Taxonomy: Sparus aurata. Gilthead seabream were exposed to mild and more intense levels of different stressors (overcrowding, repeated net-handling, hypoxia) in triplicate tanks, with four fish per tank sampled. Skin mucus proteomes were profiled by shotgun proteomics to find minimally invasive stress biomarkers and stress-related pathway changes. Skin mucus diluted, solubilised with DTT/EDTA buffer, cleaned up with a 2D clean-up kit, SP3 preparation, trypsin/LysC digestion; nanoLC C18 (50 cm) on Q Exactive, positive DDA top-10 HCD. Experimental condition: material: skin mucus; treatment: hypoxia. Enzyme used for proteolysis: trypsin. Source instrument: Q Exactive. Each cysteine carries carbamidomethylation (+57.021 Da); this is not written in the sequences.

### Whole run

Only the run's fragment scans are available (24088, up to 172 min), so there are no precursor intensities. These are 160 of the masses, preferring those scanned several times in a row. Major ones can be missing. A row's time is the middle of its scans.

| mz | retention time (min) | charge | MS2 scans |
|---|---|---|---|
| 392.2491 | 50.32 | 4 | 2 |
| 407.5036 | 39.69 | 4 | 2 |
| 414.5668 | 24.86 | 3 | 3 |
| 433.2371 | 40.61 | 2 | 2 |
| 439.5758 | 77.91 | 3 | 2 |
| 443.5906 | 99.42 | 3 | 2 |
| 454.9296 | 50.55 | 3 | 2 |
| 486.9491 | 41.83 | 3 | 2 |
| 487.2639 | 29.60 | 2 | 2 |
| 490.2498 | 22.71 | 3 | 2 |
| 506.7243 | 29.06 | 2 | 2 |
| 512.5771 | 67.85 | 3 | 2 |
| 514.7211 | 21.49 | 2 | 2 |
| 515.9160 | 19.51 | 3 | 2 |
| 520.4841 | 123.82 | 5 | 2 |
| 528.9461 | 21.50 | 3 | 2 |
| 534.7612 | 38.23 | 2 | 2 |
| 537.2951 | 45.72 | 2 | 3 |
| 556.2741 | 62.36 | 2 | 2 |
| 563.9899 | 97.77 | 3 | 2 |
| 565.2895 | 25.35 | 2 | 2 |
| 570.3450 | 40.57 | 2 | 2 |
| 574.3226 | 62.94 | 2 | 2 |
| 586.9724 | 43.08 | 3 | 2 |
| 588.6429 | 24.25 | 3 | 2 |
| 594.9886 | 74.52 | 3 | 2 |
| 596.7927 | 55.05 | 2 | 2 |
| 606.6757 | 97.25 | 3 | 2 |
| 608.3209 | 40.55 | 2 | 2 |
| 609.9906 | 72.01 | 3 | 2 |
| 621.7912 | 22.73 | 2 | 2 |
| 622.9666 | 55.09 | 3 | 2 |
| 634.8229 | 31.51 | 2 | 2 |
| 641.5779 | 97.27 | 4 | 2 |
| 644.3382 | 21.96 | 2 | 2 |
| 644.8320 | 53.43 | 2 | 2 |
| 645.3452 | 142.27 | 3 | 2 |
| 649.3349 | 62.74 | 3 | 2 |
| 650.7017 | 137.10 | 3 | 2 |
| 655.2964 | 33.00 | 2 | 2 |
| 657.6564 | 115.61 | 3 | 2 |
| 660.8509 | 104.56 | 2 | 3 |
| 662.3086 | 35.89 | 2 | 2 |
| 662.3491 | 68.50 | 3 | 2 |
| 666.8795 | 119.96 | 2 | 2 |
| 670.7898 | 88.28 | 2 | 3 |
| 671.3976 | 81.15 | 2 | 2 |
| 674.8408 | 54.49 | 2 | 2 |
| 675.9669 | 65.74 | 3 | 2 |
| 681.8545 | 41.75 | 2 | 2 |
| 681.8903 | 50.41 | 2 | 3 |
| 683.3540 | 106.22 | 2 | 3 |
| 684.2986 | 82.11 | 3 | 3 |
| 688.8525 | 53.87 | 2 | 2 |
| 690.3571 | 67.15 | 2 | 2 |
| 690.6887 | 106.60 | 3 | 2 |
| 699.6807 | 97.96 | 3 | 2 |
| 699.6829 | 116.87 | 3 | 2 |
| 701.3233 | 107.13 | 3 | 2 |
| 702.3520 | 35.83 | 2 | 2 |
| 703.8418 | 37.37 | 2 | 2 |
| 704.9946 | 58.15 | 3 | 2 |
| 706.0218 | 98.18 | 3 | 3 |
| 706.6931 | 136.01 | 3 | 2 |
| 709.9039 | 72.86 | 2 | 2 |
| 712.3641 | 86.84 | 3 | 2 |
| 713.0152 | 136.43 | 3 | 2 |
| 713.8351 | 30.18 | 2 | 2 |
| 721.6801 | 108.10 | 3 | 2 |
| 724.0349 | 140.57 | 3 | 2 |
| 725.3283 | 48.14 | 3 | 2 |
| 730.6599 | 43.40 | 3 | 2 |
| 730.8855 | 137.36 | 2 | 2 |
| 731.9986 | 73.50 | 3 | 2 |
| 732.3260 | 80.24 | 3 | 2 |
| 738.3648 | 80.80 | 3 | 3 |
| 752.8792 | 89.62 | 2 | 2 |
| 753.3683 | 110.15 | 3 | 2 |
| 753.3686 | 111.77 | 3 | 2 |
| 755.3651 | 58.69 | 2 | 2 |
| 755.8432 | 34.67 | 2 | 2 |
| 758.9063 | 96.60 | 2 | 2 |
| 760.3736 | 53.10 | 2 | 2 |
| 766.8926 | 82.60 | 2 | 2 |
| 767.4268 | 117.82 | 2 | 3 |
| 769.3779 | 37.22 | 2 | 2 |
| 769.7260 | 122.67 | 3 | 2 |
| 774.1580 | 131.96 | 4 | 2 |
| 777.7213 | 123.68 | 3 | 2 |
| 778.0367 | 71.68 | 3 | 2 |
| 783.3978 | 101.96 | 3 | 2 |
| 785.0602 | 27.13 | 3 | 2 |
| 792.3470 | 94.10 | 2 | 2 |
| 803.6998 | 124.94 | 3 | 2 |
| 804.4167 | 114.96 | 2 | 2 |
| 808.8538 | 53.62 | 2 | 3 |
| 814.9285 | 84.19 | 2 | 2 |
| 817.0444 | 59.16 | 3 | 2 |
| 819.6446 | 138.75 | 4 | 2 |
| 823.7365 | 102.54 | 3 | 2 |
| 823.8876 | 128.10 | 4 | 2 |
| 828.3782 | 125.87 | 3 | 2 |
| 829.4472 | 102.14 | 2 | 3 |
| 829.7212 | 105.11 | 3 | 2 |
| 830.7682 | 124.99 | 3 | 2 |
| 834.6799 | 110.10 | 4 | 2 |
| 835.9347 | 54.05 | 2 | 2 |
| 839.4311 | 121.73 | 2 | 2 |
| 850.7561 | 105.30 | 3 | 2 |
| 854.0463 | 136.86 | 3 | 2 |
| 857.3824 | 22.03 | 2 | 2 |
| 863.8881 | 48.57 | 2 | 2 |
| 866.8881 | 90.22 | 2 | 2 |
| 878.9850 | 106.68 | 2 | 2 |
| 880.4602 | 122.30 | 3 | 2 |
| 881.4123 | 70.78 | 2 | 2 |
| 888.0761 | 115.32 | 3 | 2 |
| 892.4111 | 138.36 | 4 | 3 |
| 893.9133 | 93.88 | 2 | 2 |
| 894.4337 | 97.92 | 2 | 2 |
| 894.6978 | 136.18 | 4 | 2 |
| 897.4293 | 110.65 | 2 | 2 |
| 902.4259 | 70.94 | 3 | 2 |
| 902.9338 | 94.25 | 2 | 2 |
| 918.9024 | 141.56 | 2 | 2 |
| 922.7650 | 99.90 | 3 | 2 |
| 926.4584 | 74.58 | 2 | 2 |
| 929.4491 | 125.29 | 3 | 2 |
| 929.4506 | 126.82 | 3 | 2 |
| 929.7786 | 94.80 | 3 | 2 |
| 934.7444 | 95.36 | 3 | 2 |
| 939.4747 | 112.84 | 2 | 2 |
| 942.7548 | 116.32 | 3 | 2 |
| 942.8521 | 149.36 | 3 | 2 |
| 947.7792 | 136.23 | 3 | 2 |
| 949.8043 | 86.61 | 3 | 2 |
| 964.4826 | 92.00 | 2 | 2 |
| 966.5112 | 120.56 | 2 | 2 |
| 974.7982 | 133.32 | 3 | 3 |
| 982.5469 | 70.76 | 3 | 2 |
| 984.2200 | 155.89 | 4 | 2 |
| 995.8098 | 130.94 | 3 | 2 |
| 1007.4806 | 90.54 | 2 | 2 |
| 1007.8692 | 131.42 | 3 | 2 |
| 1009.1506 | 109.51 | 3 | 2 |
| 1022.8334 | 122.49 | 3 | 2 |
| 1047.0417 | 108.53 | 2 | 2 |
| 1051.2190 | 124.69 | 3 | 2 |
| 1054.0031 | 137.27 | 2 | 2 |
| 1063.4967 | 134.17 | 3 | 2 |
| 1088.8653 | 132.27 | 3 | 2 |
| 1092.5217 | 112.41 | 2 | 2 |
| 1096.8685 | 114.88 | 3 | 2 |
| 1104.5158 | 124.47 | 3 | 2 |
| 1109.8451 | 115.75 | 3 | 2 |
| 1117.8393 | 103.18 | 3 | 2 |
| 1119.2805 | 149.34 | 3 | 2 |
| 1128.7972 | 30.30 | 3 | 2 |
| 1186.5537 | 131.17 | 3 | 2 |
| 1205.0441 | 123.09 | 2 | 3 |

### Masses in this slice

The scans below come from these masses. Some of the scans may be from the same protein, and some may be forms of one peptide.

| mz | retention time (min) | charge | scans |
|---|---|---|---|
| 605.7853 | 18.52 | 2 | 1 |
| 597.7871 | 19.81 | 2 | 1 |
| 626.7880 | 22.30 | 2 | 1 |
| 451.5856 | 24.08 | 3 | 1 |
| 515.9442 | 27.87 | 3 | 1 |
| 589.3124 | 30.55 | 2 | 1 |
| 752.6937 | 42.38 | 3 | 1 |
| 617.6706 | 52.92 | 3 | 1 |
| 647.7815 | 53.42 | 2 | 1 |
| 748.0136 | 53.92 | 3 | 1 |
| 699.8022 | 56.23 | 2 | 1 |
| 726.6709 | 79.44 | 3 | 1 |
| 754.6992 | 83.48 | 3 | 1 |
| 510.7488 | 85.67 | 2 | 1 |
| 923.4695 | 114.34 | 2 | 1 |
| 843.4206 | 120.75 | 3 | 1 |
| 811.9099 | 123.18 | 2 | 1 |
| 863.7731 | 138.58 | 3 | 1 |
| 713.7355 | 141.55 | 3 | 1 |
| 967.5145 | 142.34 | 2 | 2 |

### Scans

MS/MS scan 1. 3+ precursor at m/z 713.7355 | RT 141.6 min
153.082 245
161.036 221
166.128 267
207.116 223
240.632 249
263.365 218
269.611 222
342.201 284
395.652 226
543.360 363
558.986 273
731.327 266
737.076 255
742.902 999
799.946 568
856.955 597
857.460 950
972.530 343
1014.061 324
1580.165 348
Fragment ions: 543.360 -> y5 | 972.530 -> y8 +WQD | 742.902 -> y13^2 | 856.955 -> y15^2 +DI | 342.201 -> int LLD | 857.460 -> y15^2 isotope
Sequence: ISLLDIPSATRWQDVVLGR
Conf.: 60%

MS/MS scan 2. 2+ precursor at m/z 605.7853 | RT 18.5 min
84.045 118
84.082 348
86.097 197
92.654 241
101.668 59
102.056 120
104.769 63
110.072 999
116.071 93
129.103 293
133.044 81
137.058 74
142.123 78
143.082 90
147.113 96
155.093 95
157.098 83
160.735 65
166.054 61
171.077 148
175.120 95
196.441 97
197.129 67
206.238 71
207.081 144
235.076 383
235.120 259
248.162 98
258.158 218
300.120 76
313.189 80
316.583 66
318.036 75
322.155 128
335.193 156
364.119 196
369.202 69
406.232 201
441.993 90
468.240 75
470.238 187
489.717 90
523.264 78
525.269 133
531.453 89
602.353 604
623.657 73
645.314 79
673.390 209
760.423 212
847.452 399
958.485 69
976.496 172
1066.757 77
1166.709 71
Fragment ions: 147.113 -> y1 +K | 248.162 -> y2 +T | 335.193 -> y3 +S | 406.232 -> y4 +A | 602.353 -> y6 +PV | 673.390 -> y7 +A | 760.423 -> y8 +S | 847.452 -> y9 +S | 976.496 -> y10 +E | 235.076 -> b2 +M(+15.99)S | 364.119 -> b3 +E | 129.103 -> y1-H2O | 958.485 -> y10-H2O | 523.264 -> y11-H2O^2 | 171.077 -> b2-CH4SO | 300.120 -> b3-CH4SO | 207.081 -> a2 | 84.045 -> imm. E-H2O | 84.082 -> imm. K-NH3 | 102.056 -> imm. E
Sequence: M(+15.99)SESSAPVASTK
Conf.: 99%

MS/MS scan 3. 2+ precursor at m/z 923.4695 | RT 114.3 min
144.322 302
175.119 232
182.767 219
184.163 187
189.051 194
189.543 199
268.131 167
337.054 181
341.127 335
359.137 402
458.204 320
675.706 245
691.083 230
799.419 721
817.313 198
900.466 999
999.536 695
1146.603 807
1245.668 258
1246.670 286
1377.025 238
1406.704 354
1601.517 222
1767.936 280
Fragment ions: 175.119 -> y1 +R | 799.419 -> y7 | 900.466 -> y8 +T | 999.536 -> y9 +V | 1146.603 -> y10 +F | 1245.668 -> y11 +V | 341.127 -> int PTC-H2O | 359.137 -> int PTC | 458.204 -> int PTCV | 1246.670 -> y11 isotope
Sequence: LEPTCVFVTPAGNWVR
Conf.: 90%

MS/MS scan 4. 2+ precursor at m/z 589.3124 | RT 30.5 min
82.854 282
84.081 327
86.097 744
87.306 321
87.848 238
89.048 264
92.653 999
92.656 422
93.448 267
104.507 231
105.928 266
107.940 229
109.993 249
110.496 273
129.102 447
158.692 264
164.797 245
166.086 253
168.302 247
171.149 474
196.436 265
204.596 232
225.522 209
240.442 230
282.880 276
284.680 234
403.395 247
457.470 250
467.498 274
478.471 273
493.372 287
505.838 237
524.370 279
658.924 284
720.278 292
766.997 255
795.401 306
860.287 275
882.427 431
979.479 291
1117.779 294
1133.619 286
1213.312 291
Fragment ions: 795.401 -> y7 | 882.427 -> y8 +S | 979.479 -> y9 +P | 171.149 -> a2
Sequence: VVPSTSYAPTR
Conf.: 90%

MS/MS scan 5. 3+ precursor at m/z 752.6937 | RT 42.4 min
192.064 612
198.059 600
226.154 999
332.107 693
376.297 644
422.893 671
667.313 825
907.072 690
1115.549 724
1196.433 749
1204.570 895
Fragment ions: 667.313 -> y5 | 332.107 -> b3 +EDS | 1115.549 -> b10
Sequence: EDSSIISRLNGCKEHEEPR
Conf.: 60%

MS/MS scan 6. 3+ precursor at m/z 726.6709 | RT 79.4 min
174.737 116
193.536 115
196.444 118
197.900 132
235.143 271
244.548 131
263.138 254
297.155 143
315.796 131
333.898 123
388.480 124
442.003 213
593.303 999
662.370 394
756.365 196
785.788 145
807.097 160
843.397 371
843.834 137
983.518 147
Fragment ions: 593.303 -> y5 | 297.155 -> y5^2 | 756.365 -> y6 +Y | 843.397 -> y7 +S | 263.138 -> b2 +YV | 235.143 -> a2
Sequence: YVIENQGIDSDTSYPYTGR
Conf.: 60%

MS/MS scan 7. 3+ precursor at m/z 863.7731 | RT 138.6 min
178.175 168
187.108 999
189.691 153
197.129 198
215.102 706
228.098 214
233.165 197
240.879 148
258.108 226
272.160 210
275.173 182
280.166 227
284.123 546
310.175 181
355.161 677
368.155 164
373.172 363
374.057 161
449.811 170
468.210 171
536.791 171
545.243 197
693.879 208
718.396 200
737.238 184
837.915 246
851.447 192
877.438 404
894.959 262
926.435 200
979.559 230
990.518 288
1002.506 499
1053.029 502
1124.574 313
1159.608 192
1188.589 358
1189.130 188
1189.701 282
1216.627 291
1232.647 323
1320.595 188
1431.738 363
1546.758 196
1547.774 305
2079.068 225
Fragment ions: 275.173 -> y2 +QK | 877.438 -> y7 | 990.518 -> y8 +L | 1232.647 -> y10 +EL | 1431.738 -> y12 +AQ | 1546.758 -> y13 +D | 837.915 -> y14^2 +Q | 215.102 -> b2 +DV | 373.172 -> b4 +SA | 284.123 -> b3-H2O | 355.161 -> b4-H2O | 187.108 -> a2 | 258.108 -> int QE | 272.160 -> int SAL | 1547.774 -> y13 isotope
Sequence: DVSALTSQLQDAQELLSEETRQK
Conf.: 90%

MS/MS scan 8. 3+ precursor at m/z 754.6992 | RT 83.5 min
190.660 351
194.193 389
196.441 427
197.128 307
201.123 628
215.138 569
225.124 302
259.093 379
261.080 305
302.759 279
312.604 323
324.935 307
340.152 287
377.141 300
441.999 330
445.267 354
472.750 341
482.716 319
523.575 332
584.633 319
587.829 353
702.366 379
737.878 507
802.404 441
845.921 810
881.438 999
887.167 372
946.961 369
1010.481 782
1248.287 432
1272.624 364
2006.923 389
Fragment ions: 587.829 -> y10^2 | 702.366 -> y12^2 +ND | 737.878 -> y13^2 +A | 802.404 -> y14^2 +E | 845.921 -> y15^2 +S | 881.438 -> y16^2 +A | 1010.481 -> y18^2 +EE | 225.124 -> b2-H2O | 215.138 -> a2
Sequence: ELEEASEANDTLNREVSSLR
Conf.: 90%

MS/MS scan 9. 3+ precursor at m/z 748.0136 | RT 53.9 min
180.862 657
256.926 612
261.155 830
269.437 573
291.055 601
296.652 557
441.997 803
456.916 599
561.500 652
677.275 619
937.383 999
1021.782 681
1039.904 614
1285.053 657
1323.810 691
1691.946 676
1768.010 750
Fragment ions: 261.155 -> y2 +NK | 677.275 -> y6 | 937.383 -> y8 +PY
Sequence: ISHLGPVSEAAENPYGEDDNK
Conf.: 60%

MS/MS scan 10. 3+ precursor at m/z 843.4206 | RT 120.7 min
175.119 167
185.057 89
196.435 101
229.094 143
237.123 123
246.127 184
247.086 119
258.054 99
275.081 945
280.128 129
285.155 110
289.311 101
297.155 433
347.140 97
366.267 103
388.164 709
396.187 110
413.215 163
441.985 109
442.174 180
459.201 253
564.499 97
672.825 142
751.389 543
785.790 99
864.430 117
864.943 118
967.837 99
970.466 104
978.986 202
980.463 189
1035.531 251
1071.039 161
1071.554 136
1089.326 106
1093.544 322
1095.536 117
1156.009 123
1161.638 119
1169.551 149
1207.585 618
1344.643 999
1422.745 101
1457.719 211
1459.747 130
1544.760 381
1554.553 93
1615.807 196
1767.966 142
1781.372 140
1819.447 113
Fragment ions: 175.119 -> y1 +R | 751.389 -> y5 | 980.463 -> y7 +ND | 1093.544 -> y8 +I | 1207.585 -> y9 +N | 1344.643 -> y10 +H | 672.825 -> y10^2 | 1457.719 -> y11 +I | 1544.760 -> y12 +S | 1615.807 -> y13 +A | 864.943 -> y14^2 +L | 978.986 -> y17^2 +GGN | 1035.531 -> y18^2 +L | 1071.039 -> y19^2 +A | 275.081 -> b2 +NC | 388.164 -> b3 +I | 459.201 -> b4 +A | 970.466 -> y17-NH3^2 | 258.054 -> b2-NH3 | 442.174 -> b4-NH3 | 247.086 -> a2 | 229.094 -> int GGN | 285.155 -> int GNL
Sequence: NCIALGGNLASIHNINDYNWIR
Conf.: 99%

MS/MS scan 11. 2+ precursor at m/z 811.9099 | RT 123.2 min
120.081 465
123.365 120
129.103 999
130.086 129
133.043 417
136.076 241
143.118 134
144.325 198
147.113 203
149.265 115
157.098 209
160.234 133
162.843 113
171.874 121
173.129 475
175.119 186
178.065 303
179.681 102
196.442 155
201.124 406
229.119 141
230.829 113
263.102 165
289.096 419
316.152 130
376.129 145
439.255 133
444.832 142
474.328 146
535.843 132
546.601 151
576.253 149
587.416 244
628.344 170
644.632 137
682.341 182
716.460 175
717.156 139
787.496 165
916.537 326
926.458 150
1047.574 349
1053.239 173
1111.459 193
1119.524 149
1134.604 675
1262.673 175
Fragment ions: 147.113 -> y1 +K | 474.328 -> y4 +LTL | 587.416 -> y5 +L | 716.460 -> y6 +E | 787.496 -> y7 +A | 916.537 -> y8 +E | 1047.574 -> y9 +M | 1134.604 -> y10 +S | 1262.673 -> y11 +Q | 201.124 -> b2 +SI | 576.253 -> b5 +CQS | 129.103 -> y1-H2O | 130.086 -> y1-NH3 | 173.129 -> a2 | 376.129 -> int CQS | 133.043 -> imm. C(cam)
Sequence: SICQSMEAELLTLK
Conf.: 99%

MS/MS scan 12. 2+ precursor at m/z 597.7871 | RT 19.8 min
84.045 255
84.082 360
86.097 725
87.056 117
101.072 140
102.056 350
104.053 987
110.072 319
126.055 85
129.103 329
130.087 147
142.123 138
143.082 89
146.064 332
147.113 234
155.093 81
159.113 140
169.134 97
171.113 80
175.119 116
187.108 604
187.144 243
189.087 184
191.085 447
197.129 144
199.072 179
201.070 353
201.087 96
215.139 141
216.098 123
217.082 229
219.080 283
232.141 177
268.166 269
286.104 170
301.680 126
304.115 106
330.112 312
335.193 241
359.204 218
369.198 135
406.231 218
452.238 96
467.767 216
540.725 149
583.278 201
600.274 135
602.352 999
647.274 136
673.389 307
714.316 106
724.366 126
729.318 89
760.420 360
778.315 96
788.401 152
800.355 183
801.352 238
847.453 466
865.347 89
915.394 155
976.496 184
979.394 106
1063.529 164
Compared with scan 2, the neutral mass is about 16.00 Da lighter. Shared peaks include that scan's y1, y3, y4, y6, y7, y8, y9 and y10. Moved by the same mass: that scan's b2 to 219.080.
Fragment ions: 147.113 -> y1 +K | 335.193 -> y3 +ST | 406.231 -> y4 +A | 602.352 -> y6 +PV | 301.680 -> y6^2 | 673.389 -> y7 +A | 760.420 -> y8 +S | 847.453 -> y9 +S | 976.496 -> y10 +E | 1063.529 -> y11 +S | 219.080 -> b2 +MS | 129.103 -> y1-H2O | 130.087 -> y1-NH3 | 201.070 -> b2-H2O | 330.112 -> b3-H2O | 191.085 -> a2 | 268.166 -> int APV | 286.104 -> int SES-H2O | 304.115 -> int SES | 84.045 -> imm. E-H2O | 84.082 -> imm. K-NH3 | 102.056 -> imm. E | 104.053 -> imm. M
Sequence: MSESSAPVASTK
Conf.: 99%

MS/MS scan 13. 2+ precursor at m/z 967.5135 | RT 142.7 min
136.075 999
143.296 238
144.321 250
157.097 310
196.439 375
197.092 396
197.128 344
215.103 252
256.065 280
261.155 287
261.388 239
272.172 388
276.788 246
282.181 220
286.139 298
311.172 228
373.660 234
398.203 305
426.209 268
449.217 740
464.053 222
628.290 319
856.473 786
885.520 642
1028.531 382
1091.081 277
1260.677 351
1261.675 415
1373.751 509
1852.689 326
Fragment ions: 261.155 -> y2 +NK | 449.217 -> y4 +GM | 885.520 -> y8 | 1260.677 -> y11 +NFN | 1373.751 -> y12 +L | 398.203 -> b4 | 157.097 -> a2 | 311.172 -> int PVN | 136.075 -> imm. Y | 1261.675 -> y11 isotope
Sequence: SPVNYLNFNPLLLGMNK
Conf.: 90%

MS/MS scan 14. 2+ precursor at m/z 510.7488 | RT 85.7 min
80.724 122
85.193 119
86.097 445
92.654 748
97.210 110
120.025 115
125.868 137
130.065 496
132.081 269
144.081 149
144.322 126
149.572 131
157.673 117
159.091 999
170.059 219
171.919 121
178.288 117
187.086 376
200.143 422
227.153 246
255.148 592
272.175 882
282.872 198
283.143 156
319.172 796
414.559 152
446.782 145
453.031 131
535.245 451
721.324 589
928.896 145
Fragment ions: 319.172 -> y3 +GSR | 535.245 -> y5 +TD | 721.324 -> y6 +W | 272.175 -> a2 | 86.097 -> imm. L/I | 159.091 -> imm. W
Sequence: WLWTDGSR
Conf.: 90%

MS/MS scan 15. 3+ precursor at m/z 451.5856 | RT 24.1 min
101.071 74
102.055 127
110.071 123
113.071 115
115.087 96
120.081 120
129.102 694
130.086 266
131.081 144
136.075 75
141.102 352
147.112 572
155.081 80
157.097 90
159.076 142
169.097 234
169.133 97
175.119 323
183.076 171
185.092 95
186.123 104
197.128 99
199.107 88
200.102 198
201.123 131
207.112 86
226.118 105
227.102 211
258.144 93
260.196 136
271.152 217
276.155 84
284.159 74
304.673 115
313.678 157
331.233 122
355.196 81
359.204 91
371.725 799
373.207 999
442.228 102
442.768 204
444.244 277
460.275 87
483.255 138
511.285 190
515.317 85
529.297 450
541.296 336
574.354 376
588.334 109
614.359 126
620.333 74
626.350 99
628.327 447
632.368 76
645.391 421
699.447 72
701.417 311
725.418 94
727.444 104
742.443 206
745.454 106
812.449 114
Fragment ions: 147.112 -> y1 +K | 276.155 -> y2 +E | 373.207 -> y3 +P | 444.244 -> y4 +A | 541.296 -> y5 +P | 271.152 -> y5^2 | 628.327 -> y6 +S | 186.123 -> b2 +GK | 529.297 -> b5 +LET | 626.350 -> b6 +P | 313.678 -> b6^2 | 725.418 -> b7 +V | 812.449 -> b8 +S | 129.102 -> y1-H2O | 130.086 -> y1-NH3 | 258.144 -> y2-H2O | 355.196 -> y3-H2O | 169.097 -> b2-NH3 | 141.102 -> b3-H2O^2 | 511.285 -> b5-H2O | 304.673 -> b6-H2O^2 | 157.097 -> int SP-CO | 169.133 -> int PV-CO | 185.092 -> int SP | 197.128 -> int PV | 199.107 -> int TP | 227.102 -> int PE | 284.159 -> int PVS | 102.055 -> imm. E
Sequence: GKLETPVSPAPEK
Conf.: 99%

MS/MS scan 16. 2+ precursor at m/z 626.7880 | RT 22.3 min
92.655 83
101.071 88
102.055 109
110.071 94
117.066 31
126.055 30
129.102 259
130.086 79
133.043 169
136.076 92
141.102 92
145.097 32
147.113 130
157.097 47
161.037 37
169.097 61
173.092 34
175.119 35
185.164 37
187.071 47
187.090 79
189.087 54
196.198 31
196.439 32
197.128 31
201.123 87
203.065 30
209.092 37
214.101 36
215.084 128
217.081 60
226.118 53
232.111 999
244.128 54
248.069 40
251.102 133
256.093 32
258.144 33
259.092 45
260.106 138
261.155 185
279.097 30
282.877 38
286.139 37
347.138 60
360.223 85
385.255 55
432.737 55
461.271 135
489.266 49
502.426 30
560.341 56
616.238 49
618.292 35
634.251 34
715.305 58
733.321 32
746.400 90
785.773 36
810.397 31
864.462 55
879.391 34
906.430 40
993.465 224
Fragment ions: 147.113 -> y1 +K | 261.155 -> y2 +N | 360.223 -> y3 +V | 461.271 -> y4 +T | 560.341 -> y5 +V | 746.400 -> y7 +GE | 906.430 -> y8 +C | 993.465 -> y9 +S | 260.106 -> b2 +CV | 347.138 -> b3 +S | 129.102 -> y1-H2O | 130.086 -> y1-NH3 | 244.128 -> y2-NH3 | 133.043 -> a1 | 232.111 -> a2 | 187.071 -> int GE | 201.123 -> int VT | 248.069 -> int SC | 286.139 -> int GEV | 102.055 -> imm. E
Sequence: CVSCGEVTVNK
Conf.: 99%

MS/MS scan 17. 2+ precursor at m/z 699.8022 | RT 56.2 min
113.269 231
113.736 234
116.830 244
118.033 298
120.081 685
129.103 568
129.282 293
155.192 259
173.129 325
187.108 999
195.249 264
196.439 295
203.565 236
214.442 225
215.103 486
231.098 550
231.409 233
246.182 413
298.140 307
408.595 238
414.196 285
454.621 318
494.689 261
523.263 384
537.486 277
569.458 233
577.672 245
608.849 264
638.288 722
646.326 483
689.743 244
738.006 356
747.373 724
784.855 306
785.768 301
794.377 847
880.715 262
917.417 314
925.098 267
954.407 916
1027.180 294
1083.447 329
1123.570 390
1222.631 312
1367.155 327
Fragment ions: 523.263 -> y4 | 638.288 -> y5 +D | 794.377 -> y7 +GV | 954.407 -> y8 +C | 1083.447 -> y9 +E | 215.103 -> b2 +DV | 298.140 -> b3-H2O | 187.108 -> a2 | 120.081 -> imm. F
Sequence: DVTECGVDFNSR
Conf.: 99%

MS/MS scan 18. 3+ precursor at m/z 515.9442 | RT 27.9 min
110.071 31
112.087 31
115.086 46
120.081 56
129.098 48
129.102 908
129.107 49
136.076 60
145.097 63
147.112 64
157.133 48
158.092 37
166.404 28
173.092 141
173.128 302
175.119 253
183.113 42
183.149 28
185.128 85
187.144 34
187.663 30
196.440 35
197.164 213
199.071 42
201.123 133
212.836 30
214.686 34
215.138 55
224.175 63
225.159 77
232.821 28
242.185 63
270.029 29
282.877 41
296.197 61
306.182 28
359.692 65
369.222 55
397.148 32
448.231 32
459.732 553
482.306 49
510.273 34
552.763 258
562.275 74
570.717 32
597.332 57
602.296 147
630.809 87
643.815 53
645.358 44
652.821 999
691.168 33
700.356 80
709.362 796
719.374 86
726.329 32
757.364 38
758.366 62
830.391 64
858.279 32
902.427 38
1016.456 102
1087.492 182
Fragment ions: 175.119 -> y1 +R | 448.231 -> y3 +CI | 562.275 -> y4 +N | 359.692 -> y5^2 +R | 459.732 -> y7^2 +AE | 552.763 -> y9^2 +AD | 602.296 -> y10^2 +V | 652.821 -> y11^2 +T | 709.362 -> y12^2 +L | 242.185 -> b2 +KL | 158.092 -> y1-NH3 | 830.391 -> y6-NH3 | 1016.456 -> y8-NH3 | 1087.492 -> y9-NH3 | 643.815 -> y11-H2O^2 | 700.356 -> y12-H2O^2 | 224.175 -> b2-H2O | 225.159 -> b2-NH3 | 173.128 -> int TV-CO | 183.113 -> int TV-H2O | 187.144 -> int LT-CO | 201.123 -> int TV | 215.138 -> int LT | 112.087 -> imm. R-NH3
Sequence: KLTVADAERNCIR
Conf.: 99%

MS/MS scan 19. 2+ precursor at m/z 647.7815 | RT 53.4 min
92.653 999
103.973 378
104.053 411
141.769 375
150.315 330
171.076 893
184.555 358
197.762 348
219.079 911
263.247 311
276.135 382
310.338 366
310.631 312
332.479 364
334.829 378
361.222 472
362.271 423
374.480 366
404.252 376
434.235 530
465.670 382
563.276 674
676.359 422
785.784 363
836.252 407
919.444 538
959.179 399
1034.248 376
Fragment ions: 434.235 -> y4 | 563.276 -> y5 +E | 676.359 -> y6 +L | 919.444 -> y8 +DQ | 219.079 -> a2 | 104.053 -> imm. M
Sequence: DMEDQLEATSR
Conf.: 90%

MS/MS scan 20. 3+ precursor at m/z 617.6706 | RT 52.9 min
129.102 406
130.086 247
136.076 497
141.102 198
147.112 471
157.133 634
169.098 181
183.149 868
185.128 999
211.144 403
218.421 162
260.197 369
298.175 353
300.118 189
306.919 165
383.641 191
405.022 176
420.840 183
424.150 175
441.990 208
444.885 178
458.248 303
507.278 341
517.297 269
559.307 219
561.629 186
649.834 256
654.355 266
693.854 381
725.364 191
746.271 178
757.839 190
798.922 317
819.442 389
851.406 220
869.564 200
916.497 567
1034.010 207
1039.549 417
Fragment ions: 147.112 -> y1 +K | 260.197 -> y2 +I | 517.297 -> y4 +QE | 654.355 -> y5 +H | 1039.549 -> y9 | 649.834 -> y12^2 +STA | 185.128 -> b2 +LA | 129.102 -> y1-H2O | 130.086 -> y1-NH3 | 157.133 -> a2 | 298.175 -> int PLS
Sequence: LAAPLSSTAGSQIHQEIK
Conf.: 90%

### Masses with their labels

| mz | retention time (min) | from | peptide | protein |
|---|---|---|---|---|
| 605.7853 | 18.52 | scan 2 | M(+15.99)SESSAPVASTK | Myosin, heavy chain 11b, smooth muscle (A0A671X4D1) |
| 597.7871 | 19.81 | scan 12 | MSESSAPVASTK | Myosin, heavy chain 11b, smooth muscle (A0A671X4D1) |
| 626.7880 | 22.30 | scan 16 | CVSCGEVTVNK | sirt5b |
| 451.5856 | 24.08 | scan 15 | GKLETPVSPAPEK | MACROH2A1 |
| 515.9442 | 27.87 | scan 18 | KLTVADAERNCIR | Galactose-specific lectin nattectin-like (A0A671YZV5) |
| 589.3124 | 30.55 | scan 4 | VVPSTSYAPTR | MCMBP |
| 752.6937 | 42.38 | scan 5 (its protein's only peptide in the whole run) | EDSSIISRLNGCKEHEEPR (uncertain) | tal1, if the peptide is right (rests on one peptide) |
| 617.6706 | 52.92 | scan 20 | LAAPLSSTAGSQIHQEIK | LY75 |
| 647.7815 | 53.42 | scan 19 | DMEDQLEATSR | Myosin, heavy chain 11b, smooth muscle (A0A671X4D1) |
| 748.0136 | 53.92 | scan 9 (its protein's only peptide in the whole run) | ISHLGPVSEAAENPYGEDDNK (uncertain) | INTS14, if the peptide is right (rests on one peptide) |
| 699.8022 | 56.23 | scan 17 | DVTECGVDFNSR | MCMBP |
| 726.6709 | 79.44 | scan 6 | YVIENQGIDSDTSYPYTGR (uncertain) | CTSS, if the peptide is right |
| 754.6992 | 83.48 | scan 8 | ELEEASEANDTLNREVSSLR | Myosin, heavy chain 11b, smooth muscle (A0A671X4D1) |
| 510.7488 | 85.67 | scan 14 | WLWTDGSR | Galactose-specific lectin nattectin-like (A0A671YZV5) |
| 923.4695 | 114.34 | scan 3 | LEPTCVFVTPAGNWVR | LY75 |
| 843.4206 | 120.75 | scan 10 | NCIALGGNLASIHNINDYNWIR | a variant or close relative of Galactose-specific lectin nattectin-like (A0A671YZV5) |
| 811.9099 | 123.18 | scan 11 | SICQSMEAELLTLK | LY75 |
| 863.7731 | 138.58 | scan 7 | DVSALTSQLQDAQELLSEETRQK | Myosin, heavy chain 11b, smooth muscle (A0A671X4D1) |
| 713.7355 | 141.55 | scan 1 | ISLLDIPSATRWQDVVLGR (uncertain) | Globoside alpha-1,3-N-acetylgalactosaminyltransferase 1-like (A0A671YBV5), if the peptide is right |
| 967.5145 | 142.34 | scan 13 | SPVNYLNFNPLLLGMNK | LY75 |

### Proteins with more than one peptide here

- Scans 2, 7, 8, 12 and 19: 4 peptides of Myosin, heavy chain 11b, smooth muscle (LOC115575914, A0A671X4D1). These scans cover residues 630-641, 1306-1328, 1625-1635 and 1903-1922 of its 1997 residues.
- Scans 3, 11, 13 and 20: 4 peptides of Lymphocyte antigen 75 (LY75, A0A671XYD7). These scans cover residues 846-863, 1027-1043, 1483-1498 and 1570-1583 of its 1731 residues.
- Scans 4 and 17: 2 peptides of Mini-chromosome maintenance complex-binding protein (MCMBP, A0A671XTQ0). These scans cover residues 106-117 and 151-161 of its 633 residues.
- Scans 10, 14 and 18: 3 peptides of Galactose-specific lectin nattectin-like (LOC115585363, A0A671YZV5) or of its close relatives.